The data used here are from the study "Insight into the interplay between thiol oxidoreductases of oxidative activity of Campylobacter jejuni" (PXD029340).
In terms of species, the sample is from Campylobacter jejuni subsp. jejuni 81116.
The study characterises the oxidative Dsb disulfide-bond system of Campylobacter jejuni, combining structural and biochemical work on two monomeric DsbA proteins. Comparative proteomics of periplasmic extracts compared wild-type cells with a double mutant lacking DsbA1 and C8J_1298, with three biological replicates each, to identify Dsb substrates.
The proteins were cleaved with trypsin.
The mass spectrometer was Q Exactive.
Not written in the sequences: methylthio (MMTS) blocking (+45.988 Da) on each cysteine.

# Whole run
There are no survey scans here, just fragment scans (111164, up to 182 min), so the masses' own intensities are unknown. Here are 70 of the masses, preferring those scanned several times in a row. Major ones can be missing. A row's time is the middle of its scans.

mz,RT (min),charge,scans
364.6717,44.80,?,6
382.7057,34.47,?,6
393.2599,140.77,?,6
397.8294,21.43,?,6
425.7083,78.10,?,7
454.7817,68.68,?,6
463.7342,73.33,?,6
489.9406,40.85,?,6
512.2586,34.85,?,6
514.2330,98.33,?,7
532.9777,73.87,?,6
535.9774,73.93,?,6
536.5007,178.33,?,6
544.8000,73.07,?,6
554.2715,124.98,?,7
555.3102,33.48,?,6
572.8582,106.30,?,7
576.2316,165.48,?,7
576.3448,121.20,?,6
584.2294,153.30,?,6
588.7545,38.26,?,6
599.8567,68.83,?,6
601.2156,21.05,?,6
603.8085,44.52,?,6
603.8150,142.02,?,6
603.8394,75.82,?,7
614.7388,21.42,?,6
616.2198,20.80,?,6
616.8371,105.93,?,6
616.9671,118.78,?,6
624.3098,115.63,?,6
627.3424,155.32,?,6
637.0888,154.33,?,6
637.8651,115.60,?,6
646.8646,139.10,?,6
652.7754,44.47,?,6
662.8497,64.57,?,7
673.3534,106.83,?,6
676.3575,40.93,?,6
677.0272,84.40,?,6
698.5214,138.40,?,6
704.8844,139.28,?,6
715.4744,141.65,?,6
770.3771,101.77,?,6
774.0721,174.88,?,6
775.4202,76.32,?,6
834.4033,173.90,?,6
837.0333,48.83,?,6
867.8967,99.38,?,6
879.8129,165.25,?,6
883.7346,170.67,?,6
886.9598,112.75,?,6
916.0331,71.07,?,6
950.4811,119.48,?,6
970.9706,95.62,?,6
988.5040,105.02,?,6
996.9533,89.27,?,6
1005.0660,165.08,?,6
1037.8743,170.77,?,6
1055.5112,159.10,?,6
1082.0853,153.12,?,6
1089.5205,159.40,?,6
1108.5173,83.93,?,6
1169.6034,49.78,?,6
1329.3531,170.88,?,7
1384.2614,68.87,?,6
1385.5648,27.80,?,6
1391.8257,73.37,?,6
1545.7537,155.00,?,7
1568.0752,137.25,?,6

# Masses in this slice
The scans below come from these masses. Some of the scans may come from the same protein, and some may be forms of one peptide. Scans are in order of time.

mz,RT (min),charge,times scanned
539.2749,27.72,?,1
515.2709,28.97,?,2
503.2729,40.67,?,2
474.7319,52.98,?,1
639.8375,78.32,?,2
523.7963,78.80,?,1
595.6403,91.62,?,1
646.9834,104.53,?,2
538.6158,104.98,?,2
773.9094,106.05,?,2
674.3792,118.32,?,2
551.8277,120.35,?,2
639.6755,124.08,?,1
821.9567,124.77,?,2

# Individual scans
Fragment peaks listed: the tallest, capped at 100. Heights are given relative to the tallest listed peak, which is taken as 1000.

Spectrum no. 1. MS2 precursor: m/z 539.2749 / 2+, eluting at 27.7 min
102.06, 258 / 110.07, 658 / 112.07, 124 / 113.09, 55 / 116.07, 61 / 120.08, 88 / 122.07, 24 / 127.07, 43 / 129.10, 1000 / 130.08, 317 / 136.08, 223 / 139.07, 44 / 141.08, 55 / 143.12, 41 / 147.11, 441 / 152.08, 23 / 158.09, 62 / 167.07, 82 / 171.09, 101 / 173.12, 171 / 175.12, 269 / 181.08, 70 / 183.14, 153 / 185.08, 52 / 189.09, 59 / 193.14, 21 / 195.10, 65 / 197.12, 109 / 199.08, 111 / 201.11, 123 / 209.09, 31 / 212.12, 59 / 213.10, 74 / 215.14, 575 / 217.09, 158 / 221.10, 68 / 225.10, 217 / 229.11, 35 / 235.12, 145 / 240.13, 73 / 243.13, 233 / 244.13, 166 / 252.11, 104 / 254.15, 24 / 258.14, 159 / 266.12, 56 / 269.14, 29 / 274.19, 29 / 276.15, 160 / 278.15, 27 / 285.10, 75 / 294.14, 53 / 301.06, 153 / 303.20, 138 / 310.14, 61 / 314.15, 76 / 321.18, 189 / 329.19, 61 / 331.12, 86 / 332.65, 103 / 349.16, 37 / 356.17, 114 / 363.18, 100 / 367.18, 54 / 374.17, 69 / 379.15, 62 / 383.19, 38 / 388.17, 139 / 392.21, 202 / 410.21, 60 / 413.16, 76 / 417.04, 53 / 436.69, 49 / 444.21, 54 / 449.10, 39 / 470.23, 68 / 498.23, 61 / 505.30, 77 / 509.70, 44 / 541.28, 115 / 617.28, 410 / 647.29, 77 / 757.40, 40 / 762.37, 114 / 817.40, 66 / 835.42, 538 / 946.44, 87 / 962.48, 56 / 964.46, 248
Proposed peptide: IESENLASSK, fair
From: Histidine biosynthesis bifunctional protein HisB (hisB, A8FNR1), if the peptide is right
Fragment ions: 321.18 [y3] | 392.21 [y4] | 505.30 [y5] | 835.42 [y8] | 964.46 [y9] | 243.13 [b2] | 817.40 [y8-18] | 946.44 [y9-18] | 215.14 [a2] | 102.06 [Imm-E]

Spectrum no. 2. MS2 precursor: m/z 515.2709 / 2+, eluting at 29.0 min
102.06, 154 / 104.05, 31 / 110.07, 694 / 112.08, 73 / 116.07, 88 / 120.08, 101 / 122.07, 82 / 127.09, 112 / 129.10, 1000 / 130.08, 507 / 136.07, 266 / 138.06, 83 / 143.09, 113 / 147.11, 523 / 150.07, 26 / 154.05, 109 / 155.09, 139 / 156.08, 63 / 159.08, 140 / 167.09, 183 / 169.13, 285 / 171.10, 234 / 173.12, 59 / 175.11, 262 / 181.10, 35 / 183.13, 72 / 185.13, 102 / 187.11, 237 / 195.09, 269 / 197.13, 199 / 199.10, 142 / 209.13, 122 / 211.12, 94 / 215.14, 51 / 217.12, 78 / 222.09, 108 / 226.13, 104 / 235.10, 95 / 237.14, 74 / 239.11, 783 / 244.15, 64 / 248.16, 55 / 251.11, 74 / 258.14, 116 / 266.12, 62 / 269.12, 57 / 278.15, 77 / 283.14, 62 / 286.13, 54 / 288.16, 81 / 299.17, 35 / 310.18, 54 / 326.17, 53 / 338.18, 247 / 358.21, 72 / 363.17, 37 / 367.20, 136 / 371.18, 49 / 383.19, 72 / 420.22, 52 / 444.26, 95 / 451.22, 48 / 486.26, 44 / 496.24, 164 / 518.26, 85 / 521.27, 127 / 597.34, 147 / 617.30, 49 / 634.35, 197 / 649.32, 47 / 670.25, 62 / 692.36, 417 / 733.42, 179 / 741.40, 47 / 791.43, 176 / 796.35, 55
Proposed peptide: THVPVEGYK, firm
From: Transcription termination factor Rho (rho, A0A5T1B1D6)
Fragment ions: 147.11 [y1] | 310.18 [y2] | 367.20 [y3] | 496.24 [y4] | 692.36 [y6] | 791.43 [y7] | 239.11 [b2] | 338.18 [b3] | 326.17 [int PVE] | 383.19 [int PVEG] | 102.06 [Imm-E] | 110.07 [Imm-H]

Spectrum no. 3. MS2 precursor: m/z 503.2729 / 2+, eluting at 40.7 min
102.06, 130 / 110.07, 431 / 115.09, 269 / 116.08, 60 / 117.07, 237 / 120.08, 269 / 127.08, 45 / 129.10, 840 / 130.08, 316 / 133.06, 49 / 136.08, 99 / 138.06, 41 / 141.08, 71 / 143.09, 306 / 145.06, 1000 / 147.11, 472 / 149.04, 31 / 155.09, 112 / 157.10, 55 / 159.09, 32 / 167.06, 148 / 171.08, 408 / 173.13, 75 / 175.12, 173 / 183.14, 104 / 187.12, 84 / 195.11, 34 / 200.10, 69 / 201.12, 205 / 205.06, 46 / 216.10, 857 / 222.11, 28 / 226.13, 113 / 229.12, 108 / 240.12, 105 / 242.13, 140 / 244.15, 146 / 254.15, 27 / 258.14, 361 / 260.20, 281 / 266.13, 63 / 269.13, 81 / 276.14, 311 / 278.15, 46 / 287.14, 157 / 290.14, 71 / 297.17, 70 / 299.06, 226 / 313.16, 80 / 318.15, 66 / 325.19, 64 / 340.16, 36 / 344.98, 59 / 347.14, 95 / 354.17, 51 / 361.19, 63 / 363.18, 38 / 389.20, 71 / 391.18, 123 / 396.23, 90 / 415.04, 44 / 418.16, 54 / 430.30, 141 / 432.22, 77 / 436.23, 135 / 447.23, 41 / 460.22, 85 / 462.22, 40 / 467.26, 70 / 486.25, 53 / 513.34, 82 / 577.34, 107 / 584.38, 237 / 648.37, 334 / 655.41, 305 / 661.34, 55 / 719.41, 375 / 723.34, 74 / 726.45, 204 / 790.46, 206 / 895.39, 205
Proposed peptide: SGAAAAM(+15.99)GIIK, firm
From: Probable cytosol aminopeptidase (pepA, Q9PP04)
Fragment ions: 147.11 [y1] | 260.20 [y2] | 430.30 [y4] | 577.34 [y5] | 648.37 [y6] | 719.41 [y7] | 790.46 [y8] | 145.06 [b2] | 216.10 [b3] | 287.14 [b4] | 513.34 [y5-64] | 584.38 [y6-64] | 655.41 [y7-64] | 726.45 [y8-64] | 269.13 [b4-18] | 340.16 [b5-18] | 117.07 [a2] | 318.15 [int M(+15.99)GI] | 347.14 [int AAM(+15.99)G]

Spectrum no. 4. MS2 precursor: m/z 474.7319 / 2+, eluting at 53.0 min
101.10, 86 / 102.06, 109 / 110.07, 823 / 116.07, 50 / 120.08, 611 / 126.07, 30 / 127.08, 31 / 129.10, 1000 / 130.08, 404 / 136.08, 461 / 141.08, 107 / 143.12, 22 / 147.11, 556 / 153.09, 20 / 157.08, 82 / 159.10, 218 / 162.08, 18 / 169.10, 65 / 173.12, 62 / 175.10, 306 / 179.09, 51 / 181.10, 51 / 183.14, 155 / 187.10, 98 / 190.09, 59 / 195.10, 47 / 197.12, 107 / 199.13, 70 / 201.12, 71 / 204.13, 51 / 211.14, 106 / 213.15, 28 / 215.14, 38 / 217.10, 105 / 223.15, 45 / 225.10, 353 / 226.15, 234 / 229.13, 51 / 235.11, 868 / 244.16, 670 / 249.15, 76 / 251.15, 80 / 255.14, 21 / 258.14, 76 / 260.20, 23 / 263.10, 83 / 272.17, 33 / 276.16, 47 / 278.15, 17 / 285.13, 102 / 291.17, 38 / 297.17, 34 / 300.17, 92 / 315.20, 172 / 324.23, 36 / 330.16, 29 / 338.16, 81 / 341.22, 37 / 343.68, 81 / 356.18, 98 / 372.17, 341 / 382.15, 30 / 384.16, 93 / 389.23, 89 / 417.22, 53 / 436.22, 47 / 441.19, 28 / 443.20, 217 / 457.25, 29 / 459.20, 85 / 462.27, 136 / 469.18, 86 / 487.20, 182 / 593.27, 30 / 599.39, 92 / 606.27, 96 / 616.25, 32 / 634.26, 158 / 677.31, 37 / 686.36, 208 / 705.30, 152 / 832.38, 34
Proposed peptide: DFSHFAPK, firm
From: DUF2891 domain-containing protein (F0F31_01820, A0A5Y8SKS7)
Fragment ions: 244.16 [y2] | 315.20 [y3] | 462.27 [y4] | 300.17 [y5^2+] | 686.36 [y6] | 343.68 [y6^2+] | 417.22 [y7^2+] | 263.10 [b2] | 487.20 [b4] | 634.26 [b5] | 705.30 [b6] | 226.15 [y2-18] | 469.18 [b4-18] | 616.25 [b5-18] | 235.11 [a2] | 459.20 [a4] | 606.27 [a5] | 677.31 [a6] | 372.17 [int FSH] | 443.20 [int SHFA] | 110.07 [Imm-H] | 120.08 [Imm-F]

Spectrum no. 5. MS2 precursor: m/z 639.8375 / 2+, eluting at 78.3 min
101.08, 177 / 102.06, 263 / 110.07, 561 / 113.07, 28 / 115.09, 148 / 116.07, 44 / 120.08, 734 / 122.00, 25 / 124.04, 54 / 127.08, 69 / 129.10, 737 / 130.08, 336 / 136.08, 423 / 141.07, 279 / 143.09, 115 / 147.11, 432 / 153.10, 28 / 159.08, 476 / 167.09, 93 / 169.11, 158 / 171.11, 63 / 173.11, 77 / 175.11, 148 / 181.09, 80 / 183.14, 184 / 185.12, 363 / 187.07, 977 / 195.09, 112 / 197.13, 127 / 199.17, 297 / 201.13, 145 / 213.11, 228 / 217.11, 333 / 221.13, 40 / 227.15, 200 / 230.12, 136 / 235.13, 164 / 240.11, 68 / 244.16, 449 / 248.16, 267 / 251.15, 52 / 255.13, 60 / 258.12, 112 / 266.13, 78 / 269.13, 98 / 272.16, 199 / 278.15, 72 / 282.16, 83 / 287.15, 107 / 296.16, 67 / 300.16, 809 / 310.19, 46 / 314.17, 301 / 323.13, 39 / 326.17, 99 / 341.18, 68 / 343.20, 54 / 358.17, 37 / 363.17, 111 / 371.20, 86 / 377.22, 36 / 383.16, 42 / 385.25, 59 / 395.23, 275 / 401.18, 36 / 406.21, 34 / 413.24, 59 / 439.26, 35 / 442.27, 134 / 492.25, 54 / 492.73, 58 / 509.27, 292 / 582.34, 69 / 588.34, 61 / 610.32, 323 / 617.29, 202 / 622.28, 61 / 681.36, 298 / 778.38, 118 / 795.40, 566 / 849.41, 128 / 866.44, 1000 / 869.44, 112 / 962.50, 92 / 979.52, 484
Proposed peptide: GEILANATNFTK, firm
From: Probable cytosol aminopeptidase (pepA, Q9PP04)
Fragment ions: 147.11 [y1] | 248.16 [y2] | 395.23 [y3] | 509.27 [y4] | 610.32 [y5] | 681.36 [y6] | 341.18 [y6^2+] | 795.40 [y7] | 866.44 [y8] | 979.52 [y9] | 187.07 [b2] | 300.16 [b3] | 413.24 [b4] | 377.22 [y3-18] | 492.25 [y4-17] | 778.38 [y7-17] | 849.41 [y8-17] | 962.50 [y9-17] | 272.16 [a3] | 385.25 [a4] | 358.17 [int ANAT] | 401.18 [int NATN] | 102.06 [Imm-E] | 120.08 [Imm-F]

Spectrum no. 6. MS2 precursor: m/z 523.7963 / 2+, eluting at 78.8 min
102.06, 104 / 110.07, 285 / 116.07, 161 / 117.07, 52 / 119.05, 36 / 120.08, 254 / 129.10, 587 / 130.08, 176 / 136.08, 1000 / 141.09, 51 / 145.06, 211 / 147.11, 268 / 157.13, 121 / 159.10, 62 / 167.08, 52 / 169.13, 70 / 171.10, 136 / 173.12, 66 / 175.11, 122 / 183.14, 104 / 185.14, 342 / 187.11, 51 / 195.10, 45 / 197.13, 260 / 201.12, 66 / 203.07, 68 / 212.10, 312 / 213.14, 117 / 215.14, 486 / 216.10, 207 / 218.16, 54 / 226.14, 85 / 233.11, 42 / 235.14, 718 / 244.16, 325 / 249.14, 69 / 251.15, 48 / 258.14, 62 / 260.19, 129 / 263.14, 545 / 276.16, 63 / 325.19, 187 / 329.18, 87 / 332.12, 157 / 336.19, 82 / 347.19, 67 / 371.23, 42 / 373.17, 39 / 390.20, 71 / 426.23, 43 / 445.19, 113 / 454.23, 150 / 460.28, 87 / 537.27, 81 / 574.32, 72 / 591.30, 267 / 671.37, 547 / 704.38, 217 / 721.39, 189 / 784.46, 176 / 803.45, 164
Proposed peptide: VYLPNLEAK, firm
From: DUF2891 domain-containing protein (F0F31_01820, A0A5Y8SKS7)
Fragment ions: 147.11 [y1] | 347.19 [y3] | 460.28 [y4] | 574.32 [y5] | 671.37 [y6] | 336.19 [y6^2+] | 784.46 [y7] | 263.14 [b2] | 201.12 [y2-17] | 329.18 [y3-18] | 235.14 [a2] | 325.19 [int LPN] | 454.23 [int PNLE] | 102.06 [Imm-E] | 136.08 [Imm-Y]

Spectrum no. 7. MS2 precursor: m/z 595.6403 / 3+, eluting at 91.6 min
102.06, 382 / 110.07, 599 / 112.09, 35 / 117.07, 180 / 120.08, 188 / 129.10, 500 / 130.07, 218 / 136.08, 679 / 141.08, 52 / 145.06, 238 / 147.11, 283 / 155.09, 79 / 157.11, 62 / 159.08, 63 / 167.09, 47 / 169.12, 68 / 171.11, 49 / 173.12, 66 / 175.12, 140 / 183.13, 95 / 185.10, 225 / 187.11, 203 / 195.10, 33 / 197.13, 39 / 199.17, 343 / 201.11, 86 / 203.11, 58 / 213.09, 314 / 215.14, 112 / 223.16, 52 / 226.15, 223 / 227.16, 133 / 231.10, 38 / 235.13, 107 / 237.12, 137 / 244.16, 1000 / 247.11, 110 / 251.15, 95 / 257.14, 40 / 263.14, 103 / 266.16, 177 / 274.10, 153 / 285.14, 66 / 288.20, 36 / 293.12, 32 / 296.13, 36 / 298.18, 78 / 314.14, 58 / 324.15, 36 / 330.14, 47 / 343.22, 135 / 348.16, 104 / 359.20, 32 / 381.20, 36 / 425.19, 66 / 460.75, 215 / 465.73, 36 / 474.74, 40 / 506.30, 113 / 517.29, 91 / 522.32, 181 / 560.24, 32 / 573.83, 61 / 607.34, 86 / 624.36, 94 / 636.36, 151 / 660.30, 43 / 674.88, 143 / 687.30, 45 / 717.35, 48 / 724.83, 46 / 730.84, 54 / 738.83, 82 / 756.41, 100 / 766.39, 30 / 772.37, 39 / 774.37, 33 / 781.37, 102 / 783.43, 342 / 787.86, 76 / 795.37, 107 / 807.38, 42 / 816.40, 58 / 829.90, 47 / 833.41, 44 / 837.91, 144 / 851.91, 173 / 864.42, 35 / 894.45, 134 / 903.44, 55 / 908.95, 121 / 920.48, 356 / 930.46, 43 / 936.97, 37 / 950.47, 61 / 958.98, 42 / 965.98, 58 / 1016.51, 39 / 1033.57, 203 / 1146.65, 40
Proposed peptide: SGEYTTILHFNPHLR, firm
From: Probable cytosol aminopeptidase (pepA, Q9PP04)
Fragment ions: 175.12 [y1] | 288.20 [y2] | 522.32 [y4] | 636.36 [y5] | 783.43 [y6] | 920.48 [y7] | 460.75 [y7^2+] | 1033.57 [y8] | 517.29 [y8^2+] | 1146.65 [y9] | 573.83 [y9^2+] | 624.36 [y10^2+] | 674.88 [y11^2+] | 756.41 [y12^2+] | 145.06 [b2] | 274.10 [b3] | 117.07 [a2] | 102.06 [Imm-E] | 110.07 [Imm-H] | 120.08 [Imm-F] | 136.08 [Imm-Y]

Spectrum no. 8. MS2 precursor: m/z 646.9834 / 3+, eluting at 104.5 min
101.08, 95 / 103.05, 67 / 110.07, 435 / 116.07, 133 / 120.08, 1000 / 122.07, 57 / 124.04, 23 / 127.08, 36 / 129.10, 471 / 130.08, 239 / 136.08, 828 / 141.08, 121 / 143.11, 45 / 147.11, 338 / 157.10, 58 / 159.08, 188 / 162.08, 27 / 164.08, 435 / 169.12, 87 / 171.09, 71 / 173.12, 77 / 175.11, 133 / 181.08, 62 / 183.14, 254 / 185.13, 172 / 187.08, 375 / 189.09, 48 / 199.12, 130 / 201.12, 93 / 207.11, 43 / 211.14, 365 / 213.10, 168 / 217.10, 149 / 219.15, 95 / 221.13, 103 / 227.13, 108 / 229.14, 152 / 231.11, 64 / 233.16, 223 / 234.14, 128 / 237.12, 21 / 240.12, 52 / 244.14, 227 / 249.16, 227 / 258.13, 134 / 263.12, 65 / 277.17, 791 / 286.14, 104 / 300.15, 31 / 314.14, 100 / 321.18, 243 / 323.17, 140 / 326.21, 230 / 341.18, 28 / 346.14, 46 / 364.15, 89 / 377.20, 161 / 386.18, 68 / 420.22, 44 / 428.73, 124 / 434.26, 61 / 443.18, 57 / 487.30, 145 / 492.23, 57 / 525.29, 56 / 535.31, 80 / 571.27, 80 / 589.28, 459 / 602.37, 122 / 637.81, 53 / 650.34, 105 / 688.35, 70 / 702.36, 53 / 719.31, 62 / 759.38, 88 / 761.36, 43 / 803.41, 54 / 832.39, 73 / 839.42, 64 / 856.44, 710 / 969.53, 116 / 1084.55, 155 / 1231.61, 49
Proposed peptide: GEVFSSTFDLPAYNHVR, firm
From: Transcription termination factor Rho (rho, A0A5T1B1D6)
Fragment ions: 525.29 [y4] | 688.35 [y5] | 759.38 [y6] | 856.44 [y7] | 428.73 [y7^2+] | 969.53 [y8] | 1084.55 [y9] | 1231.61 [y10] | 286.14 [b3] | 839.42 [y7-17] | 346.14 [int TFD-18] | 364.15 [int TFD] | 110.07 [Imm-H] | 120.08 [Imm-F] | 136.08 [Imm-Y]

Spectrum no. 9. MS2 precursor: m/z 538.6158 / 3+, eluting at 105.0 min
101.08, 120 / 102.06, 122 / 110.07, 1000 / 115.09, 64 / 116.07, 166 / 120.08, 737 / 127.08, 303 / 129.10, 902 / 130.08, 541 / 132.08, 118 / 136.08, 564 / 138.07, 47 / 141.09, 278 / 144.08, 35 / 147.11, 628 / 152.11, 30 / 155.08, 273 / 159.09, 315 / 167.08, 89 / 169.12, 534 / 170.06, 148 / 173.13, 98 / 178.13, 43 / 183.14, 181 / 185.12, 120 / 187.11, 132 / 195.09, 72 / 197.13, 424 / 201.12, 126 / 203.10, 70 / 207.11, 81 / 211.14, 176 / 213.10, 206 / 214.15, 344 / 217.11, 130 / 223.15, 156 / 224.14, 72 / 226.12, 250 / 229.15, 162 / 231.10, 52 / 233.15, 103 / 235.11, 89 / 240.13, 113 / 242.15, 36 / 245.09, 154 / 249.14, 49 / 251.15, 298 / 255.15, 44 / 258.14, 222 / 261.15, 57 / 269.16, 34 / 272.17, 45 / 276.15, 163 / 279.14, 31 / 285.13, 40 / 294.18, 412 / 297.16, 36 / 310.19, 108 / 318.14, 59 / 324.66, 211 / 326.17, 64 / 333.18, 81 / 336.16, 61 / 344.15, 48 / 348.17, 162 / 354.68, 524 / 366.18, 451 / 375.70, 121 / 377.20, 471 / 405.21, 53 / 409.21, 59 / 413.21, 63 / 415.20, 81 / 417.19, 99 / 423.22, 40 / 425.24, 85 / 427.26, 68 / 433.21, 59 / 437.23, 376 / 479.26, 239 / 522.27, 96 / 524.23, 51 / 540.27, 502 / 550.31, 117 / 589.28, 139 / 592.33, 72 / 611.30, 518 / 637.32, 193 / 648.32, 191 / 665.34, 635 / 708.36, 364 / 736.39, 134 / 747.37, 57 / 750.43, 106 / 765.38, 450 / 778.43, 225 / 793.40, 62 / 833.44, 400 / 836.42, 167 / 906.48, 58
Proposed peptide: WLHLDIAGPAYTEK, firm
From: Probable cytosol aminopeptidase (pepA, Q9PP04)
Fragment ions: 147.11 [y1] | 276.15 [y2] | 377.20 [y3] | 540.27 [y4] | 611.30 [y5] | 708.36 [y6] | 354.68 [y6^2+] | 765.38 [y7] | 836.42 [y8] | 437.23 [b3] | 550.31 [b4] | 665.34 [b5] | 333.18 [b5^2+] | 778.43 [b6] | 425.24 [b7^2+] | 906.48 [b8] | 258.14 [y2-18] | 297.16 [y5-18^2+] | 747.37 [y7-18] | 272.17 [a2] | 750.43 [a6] | 226.12 [int AGP] | 242.15 [int IAG] | 366.18 [int HLD] | 433.21 [int PAYT] | 479.26 [int LHLD] | 102.06 [Imm-E] | 110.07 [Imm-H] | 136.08 [Imm-Y] | 159.09 [Imm-W]

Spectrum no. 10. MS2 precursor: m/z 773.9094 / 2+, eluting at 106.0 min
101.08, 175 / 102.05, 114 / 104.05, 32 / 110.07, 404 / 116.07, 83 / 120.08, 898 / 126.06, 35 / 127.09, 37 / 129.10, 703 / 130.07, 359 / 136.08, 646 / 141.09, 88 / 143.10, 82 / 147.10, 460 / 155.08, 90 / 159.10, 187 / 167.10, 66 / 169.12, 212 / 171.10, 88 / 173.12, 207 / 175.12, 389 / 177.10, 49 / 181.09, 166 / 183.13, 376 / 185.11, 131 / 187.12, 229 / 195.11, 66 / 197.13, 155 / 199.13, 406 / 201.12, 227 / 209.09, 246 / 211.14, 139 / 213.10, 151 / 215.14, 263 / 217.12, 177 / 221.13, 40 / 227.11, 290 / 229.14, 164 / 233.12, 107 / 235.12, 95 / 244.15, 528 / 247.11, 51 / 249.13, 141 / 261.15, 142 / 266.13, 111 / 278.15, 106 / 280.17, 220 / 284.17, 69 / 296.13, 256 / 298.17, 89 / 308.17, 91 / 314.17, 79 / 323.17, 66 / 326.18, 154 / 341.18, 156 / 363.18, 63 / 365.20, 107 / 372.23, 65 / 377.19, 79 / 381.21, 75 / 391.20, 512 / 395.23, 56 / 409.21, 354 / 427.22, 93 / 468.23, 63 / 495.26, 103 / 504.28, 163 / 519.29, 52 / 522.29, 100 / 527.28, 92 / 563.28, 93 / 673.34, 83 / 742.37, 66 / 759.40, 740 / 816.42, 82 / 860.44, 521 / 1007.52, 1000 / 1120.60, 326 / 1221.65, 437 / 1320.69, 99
Proposed peptide: EPVTLFTPVSVSDR, firm
From: DUF2891 domain-containing protein (F0F31_01820, A0A5Y8SKS7)
Fragment ions: 175.12 [y1] | 563.28 [y5] | 759.40 [y7] | 860.44 [y8] | 1007.52 [y9] | 1120.60 [y10] | 1221.65 [y11] | 427.22 [b4] | 742.37 [y7-17] | 495.26 [y9-18^2+] | 209.09 [b2-18] | 409.21 [b4-18] | 522.29 [b5-18] | 102.05 [a1] | 120.08 [Imm-F]

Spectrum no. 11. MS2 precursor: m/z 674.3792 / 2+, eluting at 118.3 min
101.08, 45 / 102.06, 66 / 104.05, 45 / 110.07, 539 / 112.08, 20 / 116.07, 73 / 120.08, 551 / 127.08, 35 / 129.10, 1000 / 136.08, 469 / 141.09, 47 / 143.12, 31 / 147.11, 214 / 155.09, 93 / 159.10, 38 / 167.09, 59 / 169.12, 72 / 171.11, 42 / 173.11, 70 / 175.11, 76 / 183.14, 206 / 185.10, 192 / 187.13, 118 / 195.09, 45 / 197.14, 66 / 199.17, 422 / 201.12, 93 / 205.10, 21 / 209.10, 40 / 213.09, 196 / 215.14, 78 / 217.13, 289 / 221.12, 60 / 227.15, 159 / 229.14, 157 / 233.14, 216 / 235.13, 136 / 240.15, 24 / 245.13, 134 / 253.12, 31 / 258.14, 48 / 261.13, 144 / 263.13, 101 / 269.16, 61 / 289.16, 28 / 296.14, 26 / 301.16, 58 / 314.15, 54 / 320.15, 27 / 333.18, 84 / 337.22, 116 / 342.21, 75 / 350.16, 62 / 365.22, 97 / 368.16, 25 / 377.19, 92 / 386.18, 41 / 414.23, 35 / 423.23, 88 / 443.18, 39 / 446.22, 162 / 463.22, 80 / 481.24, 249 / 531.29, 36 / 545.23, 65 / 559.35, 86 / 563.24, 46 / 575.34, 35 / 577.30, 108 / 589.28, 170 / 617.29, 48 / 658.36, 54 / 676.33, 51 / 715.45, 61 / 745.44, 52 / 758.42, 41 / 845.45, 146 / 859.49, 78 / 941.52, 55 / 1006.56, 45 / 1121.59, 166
Proposed peptide: IIDFNSVIIDAK, firm
From: N-acetyl-gamma-glutamyl-phosphate reductase (argC, A8FK14)
Fragment ions: 147.11 [y1] | 333.18 [y3] | 559.35 [y5] | 745.44 [y7] | 859.49 [y8] | 1006.56 [y9] | 1121.59 [y10] | 342.21 [b3] | 129.10 [y1-18] | 201.12 [y2-17] | 120.08 [Imm-F]

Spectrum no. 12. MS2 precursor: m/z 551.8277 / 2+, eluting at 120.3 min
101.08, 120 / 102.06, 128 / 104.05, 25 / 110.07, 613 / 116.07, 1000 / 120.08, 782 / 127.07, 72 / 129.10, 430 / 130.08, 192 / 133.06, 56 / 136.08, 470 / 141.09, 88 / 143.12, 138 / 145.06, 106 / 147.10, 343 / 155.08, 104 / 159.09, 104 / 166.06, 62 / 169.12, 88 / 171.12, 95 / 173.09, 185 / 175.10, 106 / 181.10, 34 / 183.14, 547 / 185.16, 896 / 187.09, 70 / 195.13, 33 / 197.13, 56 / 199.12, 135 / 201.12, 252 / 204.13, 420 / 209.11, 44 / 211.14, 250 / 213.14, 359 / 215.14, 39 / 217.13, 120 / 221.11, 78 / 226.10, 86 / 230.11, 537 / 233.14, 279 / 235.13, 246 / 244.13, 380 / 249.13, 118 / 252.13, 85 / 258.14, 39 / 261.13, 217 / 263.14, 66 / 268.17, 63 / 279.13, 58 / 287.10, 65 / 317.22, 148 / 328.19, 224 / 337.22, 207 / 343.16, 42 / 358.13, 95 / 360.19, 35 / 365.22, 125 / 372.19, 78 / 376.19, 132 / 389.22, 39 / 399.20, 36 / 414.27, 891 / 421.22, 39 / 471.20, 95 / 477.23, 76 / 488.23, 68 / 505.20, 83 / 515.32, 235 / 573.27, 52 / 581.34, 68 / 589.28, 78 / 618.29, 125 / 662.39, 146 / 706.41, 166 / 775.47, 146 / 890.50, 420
Proposed peptide: VLDLFTPIGK, firm
From: Transcription termination factor Rho (rho, A0A5T1B1D6)
Fragment ions: 204.13 [y2] | 317.22 [y3] | 414.27 [y4] | 515.32 [y5] | 662.39 [y6] | 775.47 [y7] | 890.50 [y8] | 328.19 [b3] | 268.17 [int PIG] | 376.19 [int DLF] | 120.08 [Imm-F]

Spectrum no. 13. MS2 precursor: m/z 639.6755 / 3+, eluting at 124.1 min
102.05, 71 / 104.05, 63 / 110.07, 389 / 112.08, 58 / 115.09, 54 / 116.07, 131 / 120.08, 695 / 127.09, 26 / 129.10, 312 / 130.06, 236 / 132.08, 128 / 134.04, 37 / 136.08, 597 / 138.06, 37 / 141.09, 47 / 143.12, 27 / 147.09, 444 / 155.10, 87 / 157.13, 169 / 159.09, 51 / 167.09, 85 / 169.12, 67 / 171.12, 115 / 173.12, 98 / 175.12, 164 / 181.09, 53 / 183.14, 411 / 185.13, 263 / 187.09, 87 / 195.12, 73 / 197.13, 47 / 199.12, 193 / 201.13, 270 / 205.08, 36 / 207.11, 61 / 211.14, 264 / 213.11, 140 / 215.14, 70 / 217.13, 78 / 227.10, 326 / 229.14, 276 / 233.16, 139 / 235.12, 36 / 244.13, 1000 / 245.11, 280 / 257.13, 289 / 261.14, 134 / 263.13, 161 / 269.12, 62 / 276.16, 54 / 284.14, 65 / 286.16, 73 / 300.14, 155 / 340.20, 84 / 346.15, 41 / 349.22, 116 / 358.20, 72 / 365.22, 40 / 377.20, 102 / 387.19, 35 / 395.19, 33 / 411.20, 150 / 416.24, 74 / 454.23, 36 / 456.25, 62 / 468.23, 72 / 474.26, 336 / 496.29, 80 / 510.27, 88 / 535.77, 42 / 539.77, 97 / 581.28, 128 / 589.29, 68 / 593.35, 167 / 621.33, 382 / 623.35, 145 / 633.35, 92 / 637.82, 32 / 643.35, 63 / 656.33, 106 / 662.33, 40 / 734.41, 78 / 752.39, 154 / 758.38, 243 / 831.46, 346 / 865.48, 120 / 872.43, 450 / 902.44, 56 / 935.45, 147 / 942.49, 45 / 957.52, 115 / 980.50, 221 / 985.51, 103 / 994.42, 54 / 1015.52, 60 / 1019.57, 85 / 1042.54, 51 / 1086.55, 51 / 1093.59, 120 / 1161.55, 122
Proposed peptide: ERPLFDNLTPIFPTEK, firm
From: Transcription termination factor Rho (rho, A0A5T1B1D6)
Fragment ions: 276.16 [y2] | 377.20 [y3] | 474.26 [y4] | 621.33 [y5] | 734.41 [y6] | 831.46 [y7] | 416.24 [y7^2+] | 496.29 [b4] | 643.35 [b5] | 758.38 [b6] | 872.43 [b7] | 985.51 [b8] | 1086.55 [b9] | 456.25 [y4-18] | 269.12 [b2-17] | 102.05 [a1] | 957.52 [a8] | 120.08 [Imm-F]

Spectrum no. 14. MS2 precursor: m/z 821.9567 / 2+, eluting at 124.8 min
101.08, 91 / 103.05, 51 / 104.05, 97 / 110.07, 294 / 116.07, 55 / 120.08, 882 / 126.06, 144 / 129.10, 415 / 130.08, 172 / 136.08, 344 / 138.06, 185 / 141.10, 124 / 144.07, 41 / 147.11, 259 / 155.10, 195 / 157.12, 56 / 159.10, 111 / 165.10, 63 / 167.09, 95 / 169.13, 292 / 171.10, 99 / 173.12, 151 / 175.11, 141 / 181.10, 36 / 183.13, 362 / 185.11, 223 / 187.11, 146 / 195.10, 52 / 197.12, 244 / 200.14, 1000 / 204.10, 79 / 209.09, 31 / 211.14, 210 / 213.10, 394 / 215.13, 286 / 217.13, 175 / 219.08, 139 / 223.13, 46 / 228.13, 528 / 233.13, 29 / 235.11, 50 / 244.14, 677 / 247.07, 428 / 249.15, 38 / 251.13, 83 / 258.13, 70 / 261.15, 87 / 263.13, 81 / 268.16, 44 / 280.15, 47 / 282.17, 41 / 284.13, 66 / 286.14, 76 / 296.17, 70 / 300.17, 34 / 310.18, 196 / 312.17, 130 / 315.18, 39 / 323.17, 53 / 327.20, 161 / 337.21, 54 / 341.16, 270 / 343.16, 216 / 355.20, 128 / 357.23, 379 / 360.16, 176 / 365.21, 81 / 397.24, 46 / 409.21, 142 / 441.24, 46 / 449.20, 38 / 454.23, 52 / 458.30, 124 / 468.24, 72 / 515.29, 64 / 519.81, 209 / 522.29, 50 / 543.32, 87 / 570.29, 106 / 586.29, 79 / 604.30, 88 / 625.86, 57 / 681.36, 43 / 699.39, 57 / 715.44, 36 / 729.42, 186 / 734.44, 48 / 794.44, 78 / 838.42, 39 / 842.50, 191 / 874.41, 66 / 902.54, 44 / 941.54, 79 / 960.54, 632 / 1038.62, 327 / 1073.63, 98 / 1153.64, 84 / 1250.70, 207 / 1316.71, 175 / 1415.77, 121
Proposed peptide: NIVNEIPEIYTPLK, firm
From: Probable cytosol aminopeptidase (pepA, Q9PP04)
Fragment ions: 458.30 [y4] | 734.44 [y6] | 960.54 [y8] | 1073.63 [y9] | 1316.71 [y11] | 1415.77 [y12] | 228.13 [b2] | 327.20 [b3] | 441.24 [b4] | 570.29 [b5] | 699.39 [y12-18^2+] | 200.14 [a2] | 454.23 [int NEIP] | 604.30 [int PEIYT] | 136.08 [Imm-Y]

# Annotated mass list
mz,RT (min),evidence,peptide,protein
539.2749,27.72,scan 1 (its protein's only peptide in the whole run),IESENLASSK (uncertain),"hisB, if the peptide is right (rests on one peptide)"
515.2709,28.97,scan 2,THVPVEGYK,rho
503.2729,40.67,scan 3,SGAAAAM(+15.99)GIIK,pepA
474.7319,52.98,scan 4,DFSHFAPK,DUF2891 domain-containing protein (A0A5Y8SKS7)
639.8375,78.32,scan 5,GEILANATNFTK,pepA
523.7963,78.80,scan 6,VYLPNLEAK,DUF2891 domain-containing protein (A0A5Y8SKS7)
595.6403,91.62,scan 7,SGEYTTILHFNPHLR,pepA
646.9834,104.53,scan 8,GEVFSSTFDLPAYNHVR,rho
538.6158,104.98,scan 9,WLHLDIAGPAYTEK,pepA
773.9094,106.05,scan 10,EPVTLFTPVSVSDR,DUF2891 domain-containing protein (A0A5Y8SKS7)
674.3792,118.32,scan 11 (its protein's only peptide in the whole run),IIDFNSVIIDAK,argC (rests on one peptide)
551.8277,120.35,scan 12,VLDLFTPIGK,rho
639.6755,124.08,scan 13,ERPLFDNLTPIFPTEK,rho
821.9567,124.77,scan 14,NIVNEIPEIYTPLK,pepA

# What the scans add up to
- Scans 2, 8, 12 and 13: 4 peptides of Transcription termination factor Rho (rho, A0A5T1B1D6). These scans cover residues 11-19, 146-161, 175-184 and 239-255 of its 432 residues.
- Scans 3, 5, 7, 9 and 14: 5 peptides of Probable cytosol aminopeptidase (pepA, Q9PP04). These scans cover residues 154-179, 269-279, 387-401 and 441-454 of its 483 residues.
- Scans 4, 6 and 10: 3 peptides of DUF2891 domain-containing protein (F0F31_01820, A0A5Y8SKS7). These scans cover residues 66-73 and 240-262 of its 334 residues.